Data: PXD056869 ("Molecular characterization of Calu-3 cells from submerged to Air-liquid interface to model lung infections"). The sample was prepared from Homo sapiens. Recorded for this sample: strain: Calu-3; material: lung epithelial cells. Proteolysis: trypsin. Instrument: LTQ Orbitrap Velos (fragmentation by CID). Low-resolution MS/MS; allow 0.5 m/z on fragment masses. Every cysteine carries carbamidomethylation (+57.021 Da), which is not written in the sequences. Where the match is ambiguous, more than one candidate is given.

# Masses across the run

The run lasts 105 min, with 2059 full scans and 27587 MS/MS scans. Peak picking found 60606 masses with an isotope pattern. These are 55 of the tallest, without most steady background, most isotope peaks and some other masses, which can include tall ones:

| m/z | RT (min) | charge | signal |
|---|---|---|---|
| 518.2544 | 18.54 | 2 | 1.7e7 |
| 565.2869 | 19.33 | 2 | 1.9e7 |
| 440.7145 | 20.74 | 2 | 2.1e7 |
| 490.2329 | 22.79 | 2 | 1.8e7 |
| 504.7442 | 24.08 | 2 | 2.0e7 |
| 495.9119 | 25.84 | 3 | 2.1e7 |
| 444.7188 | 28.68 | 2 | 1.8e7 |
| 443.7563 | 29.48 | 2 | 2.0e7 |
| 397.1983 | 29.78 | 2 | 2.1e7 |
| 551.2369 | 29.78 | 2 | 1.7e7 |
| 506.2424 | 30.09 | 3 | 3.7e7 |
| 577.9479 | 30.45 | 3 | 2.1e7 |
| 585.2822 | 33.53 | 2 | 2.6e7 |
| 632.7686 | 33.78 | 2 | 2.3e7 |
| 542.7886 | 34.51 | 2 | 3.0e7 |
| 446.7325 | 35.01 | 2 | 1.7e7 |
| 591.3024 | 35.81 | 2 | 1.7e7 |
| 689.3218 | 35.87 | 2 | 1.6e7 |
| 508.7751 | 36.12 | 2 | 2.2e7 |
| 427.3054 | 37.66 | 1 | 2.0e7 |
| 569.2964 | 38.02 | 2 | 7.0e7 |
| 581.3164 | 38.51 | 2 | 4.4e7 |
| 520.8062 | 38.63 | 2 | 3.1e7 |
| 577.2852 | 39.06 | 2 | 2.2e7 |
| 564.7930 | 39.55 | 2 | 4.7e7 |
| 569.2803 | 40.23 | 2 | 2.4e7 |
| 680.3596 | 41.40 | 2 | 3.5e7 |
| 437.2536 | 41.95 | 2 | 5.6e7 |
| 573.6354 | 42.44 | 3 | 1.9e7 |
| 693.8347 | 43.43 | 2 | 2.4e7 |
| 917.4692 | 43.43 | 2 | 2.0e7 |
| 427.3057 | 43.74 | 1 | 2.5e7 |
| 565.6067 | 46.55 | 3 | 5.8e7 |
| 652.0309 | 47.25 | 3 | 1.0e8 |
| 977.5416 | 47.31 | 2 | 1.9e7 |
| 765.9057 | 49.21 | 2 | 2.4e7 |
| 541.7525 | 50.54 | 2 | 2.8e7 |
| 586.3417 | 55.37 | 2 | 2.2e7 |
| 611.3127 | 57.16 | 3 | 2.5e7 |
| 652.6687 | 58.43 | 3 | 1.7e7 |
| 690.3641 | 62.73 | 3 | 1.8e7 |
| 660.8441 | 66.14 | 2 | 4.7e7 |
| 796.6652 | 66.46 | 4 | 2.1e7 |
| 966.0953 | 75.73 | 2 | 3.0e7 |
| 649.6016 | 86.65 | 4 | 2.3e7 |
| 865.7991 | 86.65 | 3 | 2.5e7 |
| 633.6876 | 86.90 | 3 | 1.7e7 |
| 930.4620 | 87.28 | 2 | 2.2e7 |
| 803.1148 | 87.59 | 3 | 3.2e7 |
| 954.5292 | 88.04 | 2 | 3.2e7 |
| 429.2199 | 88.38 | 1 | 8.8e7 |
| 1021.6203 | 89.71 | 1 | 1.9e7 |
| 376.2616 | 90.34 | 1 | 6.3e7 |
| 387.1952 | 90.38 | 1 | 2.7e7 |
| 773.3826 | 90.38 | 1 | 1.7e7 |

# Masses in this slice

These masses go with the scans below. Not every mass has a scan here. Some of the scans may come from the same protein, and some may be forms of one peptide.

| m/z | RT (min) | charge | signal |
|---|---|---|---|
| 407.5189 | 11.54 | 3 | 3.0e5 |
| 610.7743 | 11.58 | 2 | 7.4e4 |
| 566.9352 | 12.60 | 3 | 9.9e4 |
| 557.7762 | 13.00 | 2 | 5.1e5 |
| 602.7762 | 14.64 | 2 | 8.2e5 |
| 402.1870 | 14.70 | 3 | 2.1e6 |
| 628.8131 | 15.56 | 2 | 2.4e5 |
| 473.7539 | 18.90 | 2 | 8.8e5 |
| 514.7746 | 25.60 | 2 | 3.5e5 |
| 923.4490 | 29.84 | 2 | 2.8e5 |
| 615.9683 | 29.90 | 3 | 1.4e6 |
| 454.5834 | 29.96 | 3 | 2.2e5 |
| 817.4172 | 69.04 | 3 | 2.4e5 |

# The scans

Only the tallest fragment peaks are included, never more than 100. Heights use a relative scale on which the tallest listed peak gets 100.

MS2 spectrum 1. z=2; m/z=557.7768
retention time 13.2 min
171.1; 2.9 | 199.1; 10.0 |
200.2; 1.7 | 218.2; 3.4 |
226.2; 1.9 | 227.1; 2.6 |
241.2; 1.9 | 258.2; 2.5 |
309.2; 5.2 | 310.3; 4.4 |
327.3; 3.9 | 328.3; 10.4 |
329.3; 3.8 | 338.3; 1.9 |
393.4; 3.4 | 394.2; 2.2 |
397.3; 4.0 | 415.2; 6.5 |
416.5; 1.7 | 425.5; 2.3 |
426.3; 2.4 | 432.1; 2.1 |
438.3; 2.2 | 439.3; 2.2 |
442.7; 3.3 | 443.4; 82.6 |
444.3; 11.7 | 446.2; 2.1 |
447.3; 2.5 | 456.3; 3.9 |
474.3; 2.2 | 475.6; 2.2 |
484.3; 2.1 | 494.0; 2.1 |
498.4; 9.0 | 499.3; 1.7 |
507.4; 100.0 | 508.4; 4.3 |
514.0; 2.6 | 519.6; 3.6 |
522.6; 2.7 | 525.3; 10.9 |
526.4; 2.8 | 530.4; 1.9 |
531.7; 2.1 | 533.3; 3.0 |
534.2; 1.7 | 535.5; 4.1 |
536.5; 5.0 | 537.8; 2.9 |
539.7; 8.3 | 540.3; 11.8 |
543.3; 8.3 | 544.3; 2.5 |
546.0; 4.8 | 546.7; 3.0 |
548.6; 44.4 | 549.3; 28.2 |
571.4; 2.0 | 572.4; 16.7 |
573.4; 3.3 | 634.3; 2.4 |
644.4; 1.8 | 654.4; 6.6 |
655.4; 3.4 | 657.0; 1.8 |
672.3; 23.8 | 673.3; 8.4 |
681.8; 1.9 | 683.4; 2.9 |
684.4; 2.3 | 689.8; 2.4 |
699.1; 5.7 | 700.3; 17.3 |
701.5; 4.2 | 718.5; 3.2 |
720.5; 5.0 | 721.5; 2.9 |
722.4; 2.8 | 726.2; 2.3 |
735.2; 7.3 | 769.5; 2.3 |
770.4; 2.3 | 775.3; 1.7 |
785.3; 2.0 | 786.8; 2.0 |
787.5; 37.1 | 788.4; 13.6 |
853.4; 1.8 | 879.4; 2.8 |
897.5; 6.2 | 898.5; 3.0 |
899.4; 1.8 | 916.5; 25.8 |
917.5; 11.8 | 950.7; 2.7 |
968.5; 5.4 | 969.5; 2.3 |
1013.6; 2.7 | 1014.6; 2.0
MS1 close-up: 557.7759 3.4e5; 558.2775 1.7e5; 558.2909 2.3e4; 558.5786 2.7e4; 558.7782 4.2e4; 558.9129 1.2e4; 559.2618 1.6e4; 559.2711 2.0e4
Potential peptides:
#1 TPESQEPQAK | 99%
What each peak is:
218.2	y2
443.4	y4
572.4	y5
700.3	y6
787.5	y7
916.5	y8
1013.6	y9
507.4	y9 2+
199.1	b2
415.2	b4
543.3	b5
672.3	b6
897.5	b8
968.5	b9
426.3	y4-NH3
683.4	y6-NH3
498.4	y9-H2O 2+
397.3	b4-H2O
525.3	b5-H2O
654.4	b6-H2O
879.4	b8-H2O
171.1	a2
328.3	b3 or y3-H2O
548.6	precursor-H2O 2+
444.3	y4 13C
526.4	b5-H2O 13C
544.3	b5 13C
573.4	y5 13C
673.3	b6 13C
701.5	y6 13C
788.4	y7 13C
917.5	y8 13C
969.5	b9 13C
1014.6	y9 13C

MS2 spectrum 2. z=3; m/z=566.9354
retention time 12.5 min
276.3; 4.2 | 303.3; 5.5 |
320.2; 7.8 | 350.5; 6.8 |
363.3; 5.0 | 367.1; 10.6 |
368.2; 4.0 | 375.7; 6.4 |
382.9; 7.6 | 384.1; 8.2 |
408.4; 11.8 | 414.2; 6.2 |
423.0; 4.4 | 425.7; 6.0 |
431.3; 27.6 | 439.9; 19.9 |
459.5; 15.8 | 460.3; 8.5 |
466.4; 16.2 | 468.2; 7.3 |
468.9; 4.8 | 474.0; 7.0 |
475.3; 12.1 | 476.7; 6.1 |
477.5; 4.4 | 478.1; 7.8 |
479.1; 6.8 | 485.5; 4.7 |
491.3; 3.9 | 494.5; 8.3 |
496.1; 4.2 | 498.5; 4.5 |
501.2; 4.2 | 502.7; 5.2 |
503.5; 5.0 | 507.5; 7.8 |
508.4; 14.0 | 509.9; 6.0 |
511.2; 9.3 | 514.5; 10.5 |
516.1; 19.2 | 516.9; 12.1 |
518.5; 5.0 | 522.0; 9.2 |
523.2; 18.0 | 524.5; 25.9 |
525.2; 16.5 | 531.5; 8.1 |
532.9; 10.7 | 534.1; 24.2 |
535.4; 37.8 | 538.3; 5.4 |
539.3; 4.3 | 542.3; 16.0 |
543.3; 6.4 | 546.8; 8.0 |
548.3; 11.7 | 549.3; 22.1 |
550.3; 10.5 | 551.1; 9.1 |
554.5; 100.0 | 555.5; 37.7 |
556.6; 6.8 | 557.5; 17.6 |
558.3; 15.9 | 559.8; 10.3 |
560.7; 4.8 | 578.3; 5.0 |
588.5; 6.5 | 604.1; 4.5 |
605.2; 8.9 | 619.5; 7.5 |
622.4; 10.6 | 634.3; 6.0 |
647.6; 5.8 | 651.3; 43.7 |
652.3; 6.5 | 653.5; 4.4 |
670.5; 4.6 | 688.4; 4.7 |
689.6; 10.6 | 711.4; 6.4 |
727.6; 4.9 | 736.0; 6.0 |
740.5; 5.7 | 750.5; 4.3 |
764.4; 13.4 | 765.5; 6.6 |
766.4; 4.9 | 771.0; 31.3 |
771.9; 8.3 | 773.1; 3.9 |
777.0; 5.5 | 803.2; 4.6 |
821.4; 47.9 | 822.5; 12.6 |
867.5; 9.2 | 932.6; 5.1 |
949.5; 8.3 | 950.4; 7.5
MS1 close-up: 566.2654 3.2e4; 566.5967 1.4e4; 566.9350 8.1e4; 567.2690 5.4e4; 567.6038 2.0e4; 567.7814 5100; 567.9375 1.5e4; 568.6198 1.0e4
Potential peptides:
#1 NNHQQQQGLQDSSSK | 99%
What each peak is:
523.2	y5
651.3	y6
764.4	y7
821.4	y8
949.5	y9
475.3	y9 2+
622.4	b5
439.9	b7 2+
525.2	b9 2+
652.3	y6 13C
765.5	y7 13C
822.5	y8 13C

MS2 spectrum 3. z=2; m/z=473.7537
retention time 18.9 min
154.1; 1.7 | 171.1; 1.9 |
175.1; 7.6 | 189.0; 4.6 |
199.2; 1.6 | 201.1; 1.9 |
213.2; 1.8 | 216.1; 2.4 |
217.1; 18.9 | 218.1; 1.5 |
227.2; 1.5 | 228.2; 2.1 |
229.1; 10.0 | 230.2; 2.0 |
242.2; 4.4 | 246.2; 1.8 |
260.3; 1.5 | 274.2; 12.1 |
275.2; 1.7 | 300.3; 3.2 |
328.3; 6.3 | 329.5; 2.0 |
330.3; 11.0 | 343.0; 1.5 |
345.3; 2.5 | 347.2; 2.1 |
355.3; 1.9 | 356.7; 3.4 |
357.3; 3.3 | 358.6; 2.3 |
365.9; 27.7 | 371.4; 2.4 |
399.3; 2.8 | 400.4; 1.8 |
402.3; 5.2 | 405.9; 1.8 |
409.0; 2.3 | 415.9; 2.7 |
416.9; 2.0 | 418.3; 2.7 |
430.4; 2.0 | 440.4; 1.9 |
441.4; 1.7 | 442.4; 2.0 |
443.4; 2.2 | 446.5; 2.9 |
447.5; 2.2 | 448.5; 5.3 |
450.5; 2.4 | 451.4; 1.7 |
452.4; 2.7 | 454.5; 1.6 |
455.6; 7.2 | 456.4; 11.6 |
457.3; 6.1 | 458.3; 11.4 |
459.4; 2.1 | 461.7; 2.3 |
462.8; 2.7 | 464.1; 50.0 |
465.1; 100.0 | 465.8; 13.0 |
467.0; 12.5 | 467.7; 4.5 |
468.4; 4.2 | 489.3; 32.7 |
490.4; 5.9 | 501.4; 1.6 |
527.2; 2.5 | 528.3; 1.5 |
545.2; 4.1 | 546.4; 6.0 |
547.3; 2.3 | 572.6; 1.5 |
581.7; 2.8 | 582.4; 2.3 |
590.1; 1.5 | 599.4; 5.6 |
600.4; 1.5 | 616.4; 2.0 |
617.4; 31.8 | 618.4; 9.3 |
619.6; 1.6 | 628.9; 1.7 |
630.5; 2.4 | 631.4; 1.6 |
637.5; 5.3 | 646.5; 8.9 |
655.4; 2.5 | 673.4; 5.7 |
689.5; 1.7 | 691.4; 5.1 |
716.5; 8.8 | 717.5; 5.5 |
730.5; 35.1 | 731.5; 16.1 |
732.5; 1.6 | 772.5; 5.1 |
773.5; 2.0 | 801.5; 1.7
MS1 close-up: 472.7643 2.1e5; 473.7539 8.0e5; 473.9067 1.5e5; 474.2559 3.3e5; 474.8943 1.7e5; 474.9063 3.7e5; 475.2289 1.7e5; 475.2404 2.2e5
Potential peptides:
#1 SELQSQVR | 99%
What each peak is:
175.1	y1
274.2	y2
402.3	y3
489.3	y4
617.4	y5
730.5	y6
365.9	y6 2+
217.1	b2
330.3	b3
458.3	b4
545.2	b5
673.4	b6
772.5	b7
599.4	y5-H2O
655.4	b6-H2O
189.0	a2
465.1	precursor-H2O 2+
459.4	b4 13C
490.4	y4 13C
600.4	y5-H2O 13C
618.4	y5 13C
731.5	y6 13C
773.5	b7 13C

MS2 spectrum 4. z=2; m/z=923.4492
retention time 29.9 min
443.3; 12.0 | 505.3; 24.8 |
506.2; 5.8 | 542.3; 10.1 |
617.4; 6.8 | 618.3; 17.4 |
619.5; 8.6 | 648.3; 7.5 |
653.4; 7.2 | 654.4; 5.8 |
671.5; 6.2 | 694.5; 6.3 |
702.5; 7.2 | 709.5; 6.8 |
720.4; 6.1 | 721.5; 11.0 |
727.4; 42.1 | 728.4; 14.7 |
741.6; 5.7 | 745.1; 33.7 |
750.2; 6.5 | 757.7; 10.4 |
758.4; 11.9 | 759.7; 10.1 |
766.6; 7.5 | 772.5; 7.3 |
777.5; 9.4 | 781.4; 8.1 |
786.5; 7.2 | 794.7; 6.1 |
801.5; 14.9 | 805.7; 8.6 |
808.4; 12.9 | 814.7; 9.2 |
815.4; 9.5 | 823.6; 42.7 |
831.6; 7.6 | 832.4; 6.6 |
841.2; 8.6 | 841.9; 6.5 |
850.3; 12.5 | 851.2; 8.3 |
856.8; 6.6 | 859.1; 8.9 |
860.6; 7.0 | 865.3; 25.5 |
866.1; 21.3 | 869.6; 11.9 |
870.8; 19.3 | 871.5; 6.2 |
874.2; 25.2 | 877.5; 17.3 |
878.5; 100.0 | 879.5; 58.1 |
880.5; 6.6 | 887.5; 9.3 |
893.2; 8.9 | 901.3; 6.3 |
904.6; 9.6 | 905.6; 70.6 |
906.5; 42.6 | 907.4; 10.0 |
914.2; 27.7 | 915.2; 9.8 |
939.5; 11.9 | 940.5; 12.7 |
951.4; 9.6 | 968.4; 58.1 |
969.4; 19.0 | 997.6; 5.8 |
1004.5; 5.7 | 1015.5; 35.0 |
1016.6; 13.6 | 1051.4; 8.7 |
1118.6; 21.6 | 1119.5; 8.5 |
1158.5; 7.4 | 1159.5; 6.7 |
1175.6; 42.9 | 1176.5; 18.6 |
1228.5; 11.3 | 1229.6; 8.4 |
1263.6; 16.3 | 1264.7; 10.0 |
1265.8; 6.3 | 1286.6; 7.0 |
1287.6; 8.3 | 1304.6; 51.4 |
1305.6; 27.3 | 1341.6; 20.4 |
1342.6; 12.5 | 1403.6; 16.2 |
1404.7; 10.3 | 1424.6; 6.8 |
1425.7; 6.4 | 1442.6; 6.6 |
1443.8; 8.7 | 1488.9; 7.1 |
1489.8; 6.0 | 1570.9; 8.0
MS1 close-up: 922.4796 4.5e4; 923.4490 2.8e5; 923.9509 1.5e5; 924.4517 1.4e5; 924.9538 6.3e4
Potential peptides:
#1 VTNQVECHPYLTQEK | 99%
What each peak is:
505.3	y4
618.3	y5
781.4	y6
878.5	y7
1015.5	y8
1175.6	y9
1304.6	y10
1403.6	y11
702.5	y11 2+
766.6	y12 2+
823.6	y13 2+
874.2	y14 2+
443.3	b4
542.3	b5
968.4	b8
1228.5	b10
1341.6	b11
1442.6	b12
1570.9	b13
860.6	y7-H2O
997.6	y8-H2O
1158.5	y9-NH3
1286.6	y10-H2O
653.4	b6-H2O
951.4	b8-NH3
940.5	a8
506.2	y4 13C
619.5	y5 13C
879.5	y7 13C
969.4	b8 13C
1016.6	y8 13C
1159.5	y9-NH3 13C
1176.5	y9 13C
1229.6	b10 13C
1305.6	y10 13C
1342.6	b11 13C
1404.7	y11 13C

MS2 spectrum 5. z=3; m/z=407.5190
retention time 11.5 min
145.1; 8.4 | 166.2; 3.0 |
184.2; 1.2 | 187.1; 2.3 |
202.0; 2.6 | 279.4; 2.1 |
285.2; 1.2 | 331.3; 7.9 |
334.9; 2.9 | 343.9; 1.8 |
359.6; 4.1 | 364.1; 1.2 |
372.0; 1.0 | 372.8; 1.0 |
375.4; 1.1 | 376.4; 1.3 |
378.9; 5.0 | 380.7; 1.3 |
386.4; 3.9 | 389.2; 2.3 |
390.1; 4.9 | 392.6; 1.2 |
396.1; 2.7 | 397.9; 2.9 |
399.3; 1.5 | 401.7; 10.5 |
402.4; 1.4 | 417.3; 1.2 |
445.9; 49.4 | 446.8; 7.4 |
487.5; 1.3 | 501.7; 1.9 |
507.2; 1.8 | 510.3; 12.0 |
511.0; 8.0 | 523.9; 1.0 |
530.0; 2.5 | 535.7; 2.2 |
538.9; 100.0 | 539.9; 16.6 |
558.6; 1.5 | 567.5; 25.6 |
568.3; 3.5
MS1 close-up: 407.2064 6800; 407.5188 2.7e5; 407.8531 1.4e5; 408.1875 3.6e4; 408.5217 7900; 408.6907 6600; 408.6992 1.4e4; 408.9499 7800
Potential peptides:
#1 SGGEGM[+15.9949]EPERR | 99%
What each peak is:
279.4	y4 2+
510.3	y8 2+
538.9	y9 2+
567.5	y10 2+
145.1	b2
202.0	b3
445.9	y7 2+ or b9 2+
401.7	precursor-H2O 3+

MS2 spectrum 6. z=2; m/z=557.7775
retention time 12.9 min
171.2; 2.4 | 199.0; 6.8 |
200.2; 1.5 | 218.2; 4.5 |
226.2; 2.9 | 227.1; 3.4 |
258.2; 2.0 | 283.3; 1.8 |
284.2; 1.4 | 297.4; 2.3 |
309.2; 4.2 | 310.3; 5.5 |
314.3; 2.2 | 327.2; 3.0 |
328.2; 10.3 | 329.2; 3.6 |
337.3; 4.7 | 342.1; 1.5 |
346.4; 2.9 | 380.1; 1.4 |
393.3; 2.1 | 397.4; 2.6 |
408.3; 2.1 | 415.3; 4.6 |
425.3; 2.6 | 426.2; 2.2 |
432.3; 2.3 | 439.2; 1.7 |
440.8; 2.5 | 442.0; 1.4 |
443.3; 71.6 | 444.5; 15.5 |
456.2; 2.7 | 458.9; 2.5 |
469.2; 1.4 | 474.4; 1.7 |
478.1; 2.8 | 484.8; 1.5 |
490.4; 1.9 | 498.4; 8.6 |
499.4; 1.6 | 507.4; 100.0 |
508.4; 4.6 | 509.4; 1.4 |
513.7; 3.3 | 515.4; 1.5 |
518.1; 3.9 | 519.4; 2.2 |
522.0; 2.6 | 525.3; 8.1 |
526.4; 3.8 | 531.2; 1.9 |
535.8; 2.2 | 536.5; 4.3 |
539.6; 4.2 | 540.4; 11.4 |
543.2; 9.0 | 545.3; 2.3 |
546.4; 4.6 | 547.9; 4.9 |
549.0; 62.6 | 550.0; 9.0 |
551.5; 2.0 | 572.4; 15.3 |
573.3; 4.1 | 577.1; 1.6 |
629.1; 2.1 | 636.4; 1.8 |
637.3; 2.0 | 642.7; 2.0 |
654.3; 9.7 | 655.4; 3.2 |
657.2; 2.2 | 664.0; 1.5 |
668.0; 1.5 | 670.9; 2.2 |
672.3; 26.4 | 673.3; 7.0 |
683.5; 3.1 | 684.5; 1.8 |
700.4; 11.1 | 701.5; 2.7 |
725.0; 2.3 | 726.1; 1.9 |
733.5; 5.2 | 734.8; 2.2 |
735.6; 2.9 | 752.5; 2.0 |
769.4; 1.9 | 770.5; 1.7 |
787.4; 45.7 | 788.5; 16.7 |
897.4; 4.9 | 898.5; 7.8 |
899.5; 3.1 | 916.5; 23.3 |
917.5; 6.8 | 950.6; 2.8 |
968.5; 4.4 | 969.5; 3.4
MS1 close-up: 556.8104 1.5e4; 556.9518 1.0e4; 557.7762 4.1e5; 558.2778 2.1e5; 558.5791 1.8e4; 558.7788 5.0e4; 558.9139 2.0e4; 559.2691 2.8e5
The same precursor as scan 1 and at about the same time. Recurring here: scan 1's b9, y2, y4, y5, y6, y7, y8 and y9 2+.
Potential peptides:
#1 TPESQEPQAK | 99%
What each peak is:
218.2	y2
346.4	y3
443.3	y4
572.4	y5
700.4	y6
787.4	y7
916.5	y8
507.4	y9 2+
328.2	b3
415.3	b4
543.2	b5
672.3	b6
897.4	b8
968.5	b9
425.3	y4-H2O
898.5	y8-H2O
498.4	y9-H2O 2+
525.3	b5-H2O
654.3	b6-H2O
950.6	b9-H2O
171.2	a2
549.0	precursor-H2O 2+
444.5	y4 13C
526.4	b5-H2O 13C
573.3	y5 13C
655.4	b6-H2O 13C
673.3	b6 13C
701.5	y6 13C
788.5	y7 13C
917.5	y8 13C
969.5	b9 13C

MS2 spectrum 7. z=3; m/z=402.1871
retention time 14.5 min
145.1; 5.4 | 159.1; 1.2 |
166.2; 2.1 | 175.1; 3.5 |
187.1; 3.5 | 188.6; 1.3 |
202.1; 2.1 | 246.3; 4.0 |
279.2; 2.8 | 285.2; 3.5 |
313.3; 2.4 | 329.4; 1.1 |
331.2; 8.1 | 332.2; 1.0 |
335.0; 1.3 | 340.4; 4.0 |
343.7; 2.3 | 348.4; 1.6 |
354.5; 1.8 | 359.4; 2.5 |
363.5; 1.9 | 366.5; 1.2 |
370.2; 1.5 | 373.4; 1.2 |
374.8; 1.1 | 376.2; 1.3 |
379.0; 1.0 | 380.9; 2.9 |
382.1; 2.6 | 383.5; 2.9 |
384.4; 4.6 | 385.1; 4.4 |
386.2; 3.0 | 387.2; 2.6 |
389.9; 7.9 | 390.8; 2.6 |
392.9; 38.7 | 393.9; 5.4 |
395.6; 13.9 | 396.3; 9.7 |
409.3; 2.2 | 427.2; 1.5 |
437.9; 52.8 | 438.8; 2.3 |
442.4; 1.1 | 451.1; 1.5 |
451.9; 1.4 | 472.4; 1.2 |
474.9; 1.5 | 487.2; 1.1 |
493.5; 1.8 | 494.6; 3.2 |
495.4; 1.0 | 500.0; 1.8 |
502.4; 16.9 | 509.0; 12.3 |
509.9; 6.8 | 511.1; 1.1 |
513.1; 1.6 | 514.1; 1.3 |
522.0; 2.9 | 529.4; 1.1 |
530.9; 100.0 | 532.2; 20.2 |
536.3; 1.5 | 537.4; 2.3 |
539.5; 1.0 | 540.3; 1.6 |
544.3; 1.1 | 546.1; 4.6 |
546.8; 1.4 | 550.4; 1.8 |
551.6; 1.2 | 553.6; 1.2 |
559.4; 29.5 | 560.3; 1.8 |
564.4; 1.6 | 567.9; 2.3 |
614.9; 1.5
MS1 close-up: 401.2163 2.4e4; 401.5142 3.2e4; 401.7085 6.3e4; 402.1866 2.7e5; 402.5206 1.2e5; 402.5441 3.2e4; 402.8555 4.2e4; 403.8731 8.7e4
Against scan 5, this peptide measures about 16.00 Da lighter. Shared peaks include that scan's b2 and b3. Shifted by that mass, divided by the ion's charge: that scan's y8 2+ to 502.4, y9 2+ to 530.9, y10 2+ to 559.4.
Potential peptides:
#1 SGGEGMEPERR | 99%
What each peak is:
175.1	y1
343.7	y5 2+
409.3	y6 2+
502.4	y8 2+
530.9	y9 2+
559.4	y10 2+
145.1	b2
202.1	b3
331.2	y2 or b4
437.9	y7 2+ or b9 2+
396.3	precursor-H2O 3+

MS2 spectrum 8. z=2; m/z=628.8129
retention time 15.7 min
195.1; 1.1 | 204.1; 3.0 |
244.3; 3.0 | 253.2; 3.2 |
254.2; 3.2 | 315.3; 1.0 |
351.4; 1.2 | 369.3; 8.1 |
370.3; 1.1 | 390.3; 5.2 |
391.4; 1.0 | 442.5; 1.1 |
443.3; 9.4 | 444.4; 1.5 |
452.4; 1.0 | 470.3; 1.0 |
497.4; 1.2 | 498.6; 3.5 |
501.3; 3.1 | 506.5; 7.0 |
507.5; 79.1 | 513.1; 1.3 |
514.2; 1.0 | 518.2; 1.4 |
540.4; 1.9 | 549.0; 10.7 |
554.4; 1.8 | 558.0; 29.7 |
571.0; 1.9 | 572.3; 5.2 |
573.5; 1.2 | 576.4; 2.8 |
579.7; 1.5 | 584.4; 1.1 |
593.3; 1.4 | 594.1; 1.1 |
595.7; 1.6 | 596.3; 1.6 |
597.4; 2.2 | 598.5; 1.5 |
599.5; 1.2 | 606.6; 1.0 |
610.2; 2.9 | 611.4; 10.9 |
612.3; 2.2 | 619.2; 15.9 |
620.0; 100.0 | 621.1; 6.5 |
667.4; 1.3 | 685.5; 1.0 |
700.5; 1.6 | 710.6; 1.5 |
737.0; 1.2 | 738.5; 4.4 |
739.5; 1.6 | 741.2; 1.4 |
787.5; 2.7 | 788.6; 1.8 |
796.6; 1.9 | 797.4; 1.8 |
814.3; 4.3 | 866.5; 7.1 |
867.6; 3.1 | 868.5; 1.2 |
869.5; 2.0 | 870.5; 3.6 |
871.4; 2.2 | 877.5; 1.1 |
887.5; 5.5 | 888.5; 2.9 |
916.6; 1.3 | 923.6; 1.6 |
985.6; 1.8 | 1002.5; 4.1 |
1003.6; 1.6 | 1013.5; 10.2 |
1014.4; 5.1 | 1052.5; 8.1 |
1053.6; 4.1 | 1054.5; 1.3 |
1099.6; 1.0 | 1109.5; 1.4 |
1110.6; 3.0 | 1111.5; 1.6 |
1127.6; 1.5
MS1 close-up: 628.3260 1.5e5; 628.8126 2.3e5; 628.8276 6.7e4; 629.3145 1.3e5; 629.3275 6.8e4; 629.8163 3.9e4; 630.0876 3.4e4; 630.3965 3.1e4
Relative to scan 6, this peptide measures about 142.07 Da heavier. Shared peaks include that scan's y4, y5, y7 and y9 2+. Shifted by that mass: scan 6's b6 to 814.3 (b8 here), b9 to 1110.6 (b11 here).
Potential peptides:
#1 AATPESQEPQAK | 99%
What each peak is:
443.3	y4
572.3	y5
787.5	y7
1013.5	y9
507.5	y9 2+
558.0	y10 2+
244.3	b3
814.3	b8
1110.6	b11
549.0	y10-H2O 2+
620.0	precursor-H2O 2+
444.4	y4 13C
573.5	y5 13C
1014.4	y9 13C
1111.5	b11 13C

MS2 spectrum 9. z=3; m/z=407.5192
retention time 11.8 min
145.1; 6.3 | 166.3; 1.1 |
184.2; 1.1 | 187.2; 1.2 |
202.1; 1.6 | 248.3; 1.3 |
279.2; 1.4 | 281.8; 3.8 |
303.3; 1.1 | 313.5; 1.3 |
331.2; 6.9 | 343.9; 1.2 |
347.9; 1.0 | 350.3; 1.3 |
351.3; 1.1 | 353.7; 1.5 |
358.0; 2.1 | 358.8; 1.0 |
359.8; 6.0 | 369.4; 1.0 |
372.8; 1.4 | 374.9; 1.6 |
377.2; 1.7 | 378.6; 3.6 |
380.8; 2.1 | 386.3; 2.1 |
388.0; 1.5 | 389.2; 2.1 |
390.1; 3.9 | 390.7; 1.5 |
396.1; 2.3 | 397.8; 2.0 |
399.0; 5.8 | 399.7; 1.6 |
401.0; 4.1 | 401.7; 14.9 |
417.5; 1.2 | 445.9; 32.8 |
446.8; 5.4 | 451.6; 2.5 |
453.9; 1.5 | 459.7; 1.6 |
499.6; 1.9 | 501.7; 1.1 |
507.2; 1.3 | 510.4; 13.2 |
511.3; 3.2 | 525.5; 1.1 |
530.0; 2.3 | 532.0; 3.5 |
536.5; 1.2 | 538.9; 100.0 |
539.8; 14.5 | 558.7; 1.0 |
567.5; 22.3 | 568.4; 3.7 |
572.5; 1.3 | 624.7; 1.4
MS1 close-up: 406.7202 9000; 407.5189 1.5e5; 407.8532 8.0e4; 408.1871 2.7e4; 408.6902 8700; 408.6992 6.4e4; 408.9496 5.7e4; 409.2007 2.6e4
Same precursor as scan 5 and at about the same time. Shared peaks include that scan's b2, y8 2+, y9 2+ and y10 2+.
Potential peptides:
#1 SGGEGM[+15.9949]EPERR | 99%
What each peak is:
510.4	y8 2+
538.9	y9 2+
567.5	y10 2+
145.1	b2
445.9	y7 2+ or b9 2+
401.7	precursor-H2O 3+

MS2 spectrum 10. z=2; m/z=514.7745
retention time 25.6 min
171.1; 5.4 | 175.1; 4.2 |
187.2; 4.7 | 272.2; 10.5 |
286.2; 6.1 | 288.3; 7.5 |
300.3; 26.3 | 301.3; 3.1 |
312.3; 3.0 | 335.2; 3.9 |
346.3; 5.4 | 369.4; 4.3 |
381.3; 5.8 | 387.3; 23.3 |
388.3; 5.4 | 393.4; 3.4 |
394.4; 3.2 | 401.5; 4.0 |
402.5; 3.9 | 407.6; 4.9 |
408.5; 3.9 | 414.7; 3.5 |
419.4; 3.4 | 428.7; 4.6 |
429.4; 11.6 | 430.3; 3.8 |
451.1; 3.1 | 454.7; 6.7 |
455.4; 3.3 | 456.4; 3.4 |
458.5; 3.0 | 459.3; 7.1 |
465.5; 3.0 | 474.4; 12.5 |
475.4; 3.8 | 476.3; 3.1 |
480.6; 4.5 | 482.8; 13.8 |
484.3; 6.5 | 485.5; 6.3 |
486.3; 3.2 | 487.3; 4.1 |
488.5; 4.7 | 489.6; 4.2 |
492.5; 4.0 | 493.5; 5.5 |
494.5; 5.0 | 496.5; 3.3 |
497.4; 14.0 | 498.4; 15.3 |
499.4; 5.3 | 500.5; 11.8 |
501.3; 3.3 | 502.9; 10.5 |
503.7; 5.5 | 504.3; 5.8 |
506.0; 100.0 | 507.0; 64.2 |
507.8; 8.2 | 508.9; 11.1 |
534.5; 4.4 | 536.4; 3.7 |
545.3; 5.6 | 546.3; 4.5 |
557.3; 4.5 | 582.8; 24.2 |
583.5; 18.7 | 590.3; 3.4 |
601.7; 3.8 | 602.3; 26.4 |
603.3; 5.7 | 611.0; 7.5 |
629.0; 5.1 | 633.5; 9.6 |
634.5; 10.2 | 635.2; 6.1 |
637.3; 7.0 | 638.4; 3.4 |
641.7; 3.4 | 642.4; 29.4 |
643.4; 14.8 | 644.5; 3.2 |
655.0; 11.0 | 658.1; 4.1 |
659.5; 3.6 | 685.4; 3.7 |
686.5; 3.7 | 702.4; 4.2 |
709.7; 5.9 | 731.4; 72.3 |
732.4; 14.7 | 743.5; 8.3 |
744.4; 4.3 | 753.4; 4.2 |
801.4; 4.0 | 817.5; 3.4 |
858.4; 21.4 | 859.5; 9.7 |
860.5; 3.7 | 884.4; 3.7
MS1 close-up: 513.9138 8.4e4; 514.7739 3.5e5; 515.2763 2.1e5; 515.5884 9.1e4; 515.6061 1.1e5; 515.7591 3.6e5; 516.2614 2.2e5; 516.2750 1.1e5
Potential peptides:
#1 VADTPELQR | 98%
What each peak is:
175.1	y1
545.3	y4
642.4	y5
743.5	y6
858.4	y7
171.1	b2
387.3	b4
484.3	b5
506.0	precursor-H2O 2+
388.3	b4 13C
643.4	y5 13C
744.4	y6 13C
859.5	y7 13C

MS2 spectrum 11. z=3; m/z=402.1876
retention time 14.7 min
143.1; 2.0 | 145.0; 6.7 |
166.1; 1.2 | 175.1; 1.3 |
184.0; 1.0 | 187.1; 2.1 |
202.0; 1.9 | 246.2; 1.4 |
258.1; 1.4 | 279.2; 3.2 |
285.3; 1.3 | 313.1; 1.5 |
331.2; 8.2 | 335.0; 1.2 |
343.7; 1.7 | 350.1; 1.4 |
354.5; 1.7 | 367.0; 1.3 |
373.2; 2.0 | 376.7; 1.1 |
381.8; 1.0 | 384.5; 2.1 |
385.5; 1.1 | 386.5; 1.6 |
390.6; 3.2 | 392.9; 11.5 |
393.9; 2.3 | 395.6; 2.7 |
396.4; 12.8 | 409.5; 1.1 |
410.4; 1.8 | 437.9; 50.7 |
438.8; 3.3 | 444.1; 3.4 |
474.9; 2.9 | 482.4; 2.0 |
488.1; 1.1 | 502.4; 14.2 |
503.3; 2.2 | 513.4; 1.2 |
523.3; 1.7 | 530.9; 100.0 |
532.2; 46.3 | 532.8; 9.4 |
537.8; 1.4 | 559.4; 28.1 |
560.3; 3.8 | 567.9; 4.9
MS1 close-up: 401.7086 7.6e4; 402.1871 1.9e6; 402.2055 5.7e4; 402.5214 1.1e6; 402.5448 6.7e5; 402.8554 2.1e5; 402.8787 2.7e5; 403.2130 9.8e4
Same precursor as scan 7 and at about the same time. Recurring here: that scan's b2, y8 2+, y9 2+ and y10 2+.
Potential peptides:
#1 SGGEGMEPERR | 99%
What each peak is:
279.2	y4 2+
502.4	y8 2+
530.9	y9 2+
559.4	y10 2+
145.0	b2
331.2	y2 or b4
437.9	y7 2+ or b9 2+
396.4	precursor-H2O 3+

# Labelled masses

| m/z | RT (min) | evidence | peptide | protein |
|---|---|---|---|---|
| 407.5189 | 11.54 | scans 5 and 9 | SGGEGM[+15.9949]EPERR | LASP1 |
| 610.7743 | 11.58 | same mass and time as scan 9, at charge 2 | SGGEGM[+15.9949]EPERR | LASP1 |
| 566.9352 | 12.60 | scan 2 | NNHQQQQGLQDSSSK | POF1B |
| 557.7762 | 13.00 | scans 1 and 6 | TPESQEPQAK | MARCKSL1 |
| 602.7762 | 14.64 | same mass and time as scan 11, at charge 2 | SGGEGMEPERR | LASP1 |
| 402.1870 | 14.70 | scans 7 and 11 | SGGEGMEPERR | LASP1 |
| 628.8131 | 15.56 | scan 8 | AATPESQEPQAK | MARCKSL1 |
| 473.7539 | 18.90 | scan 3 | SELQSQVR | LASP1 |
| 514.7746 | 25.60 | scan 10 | VADTPELQR | LASP1 |
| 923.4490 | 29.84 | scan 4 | VTNQVECHPYLTQEK | AKR1B10 (or a close relative) |
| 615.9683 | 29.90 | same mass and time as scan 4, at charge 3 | VTNQVECHPYLTQEK | AKR1B10 (or a close relative) |
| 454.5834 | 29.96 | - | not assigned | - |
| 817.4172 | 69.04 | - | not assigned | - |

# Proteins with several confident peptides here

- Scans 1, 6 and 8: 2 peptides of MARCKS-related protein (MARCKSL1, P49006). These scans cover residues 146-157 of its 195 residues.
- Scans 3, 5, 7, 9, 10 and 11: 3 peptides of LIM and SH3 domain protein 1 (LASP1, Q14847). These scans cover residues 78-85, 101-109 and 134-144 of its 261 residues.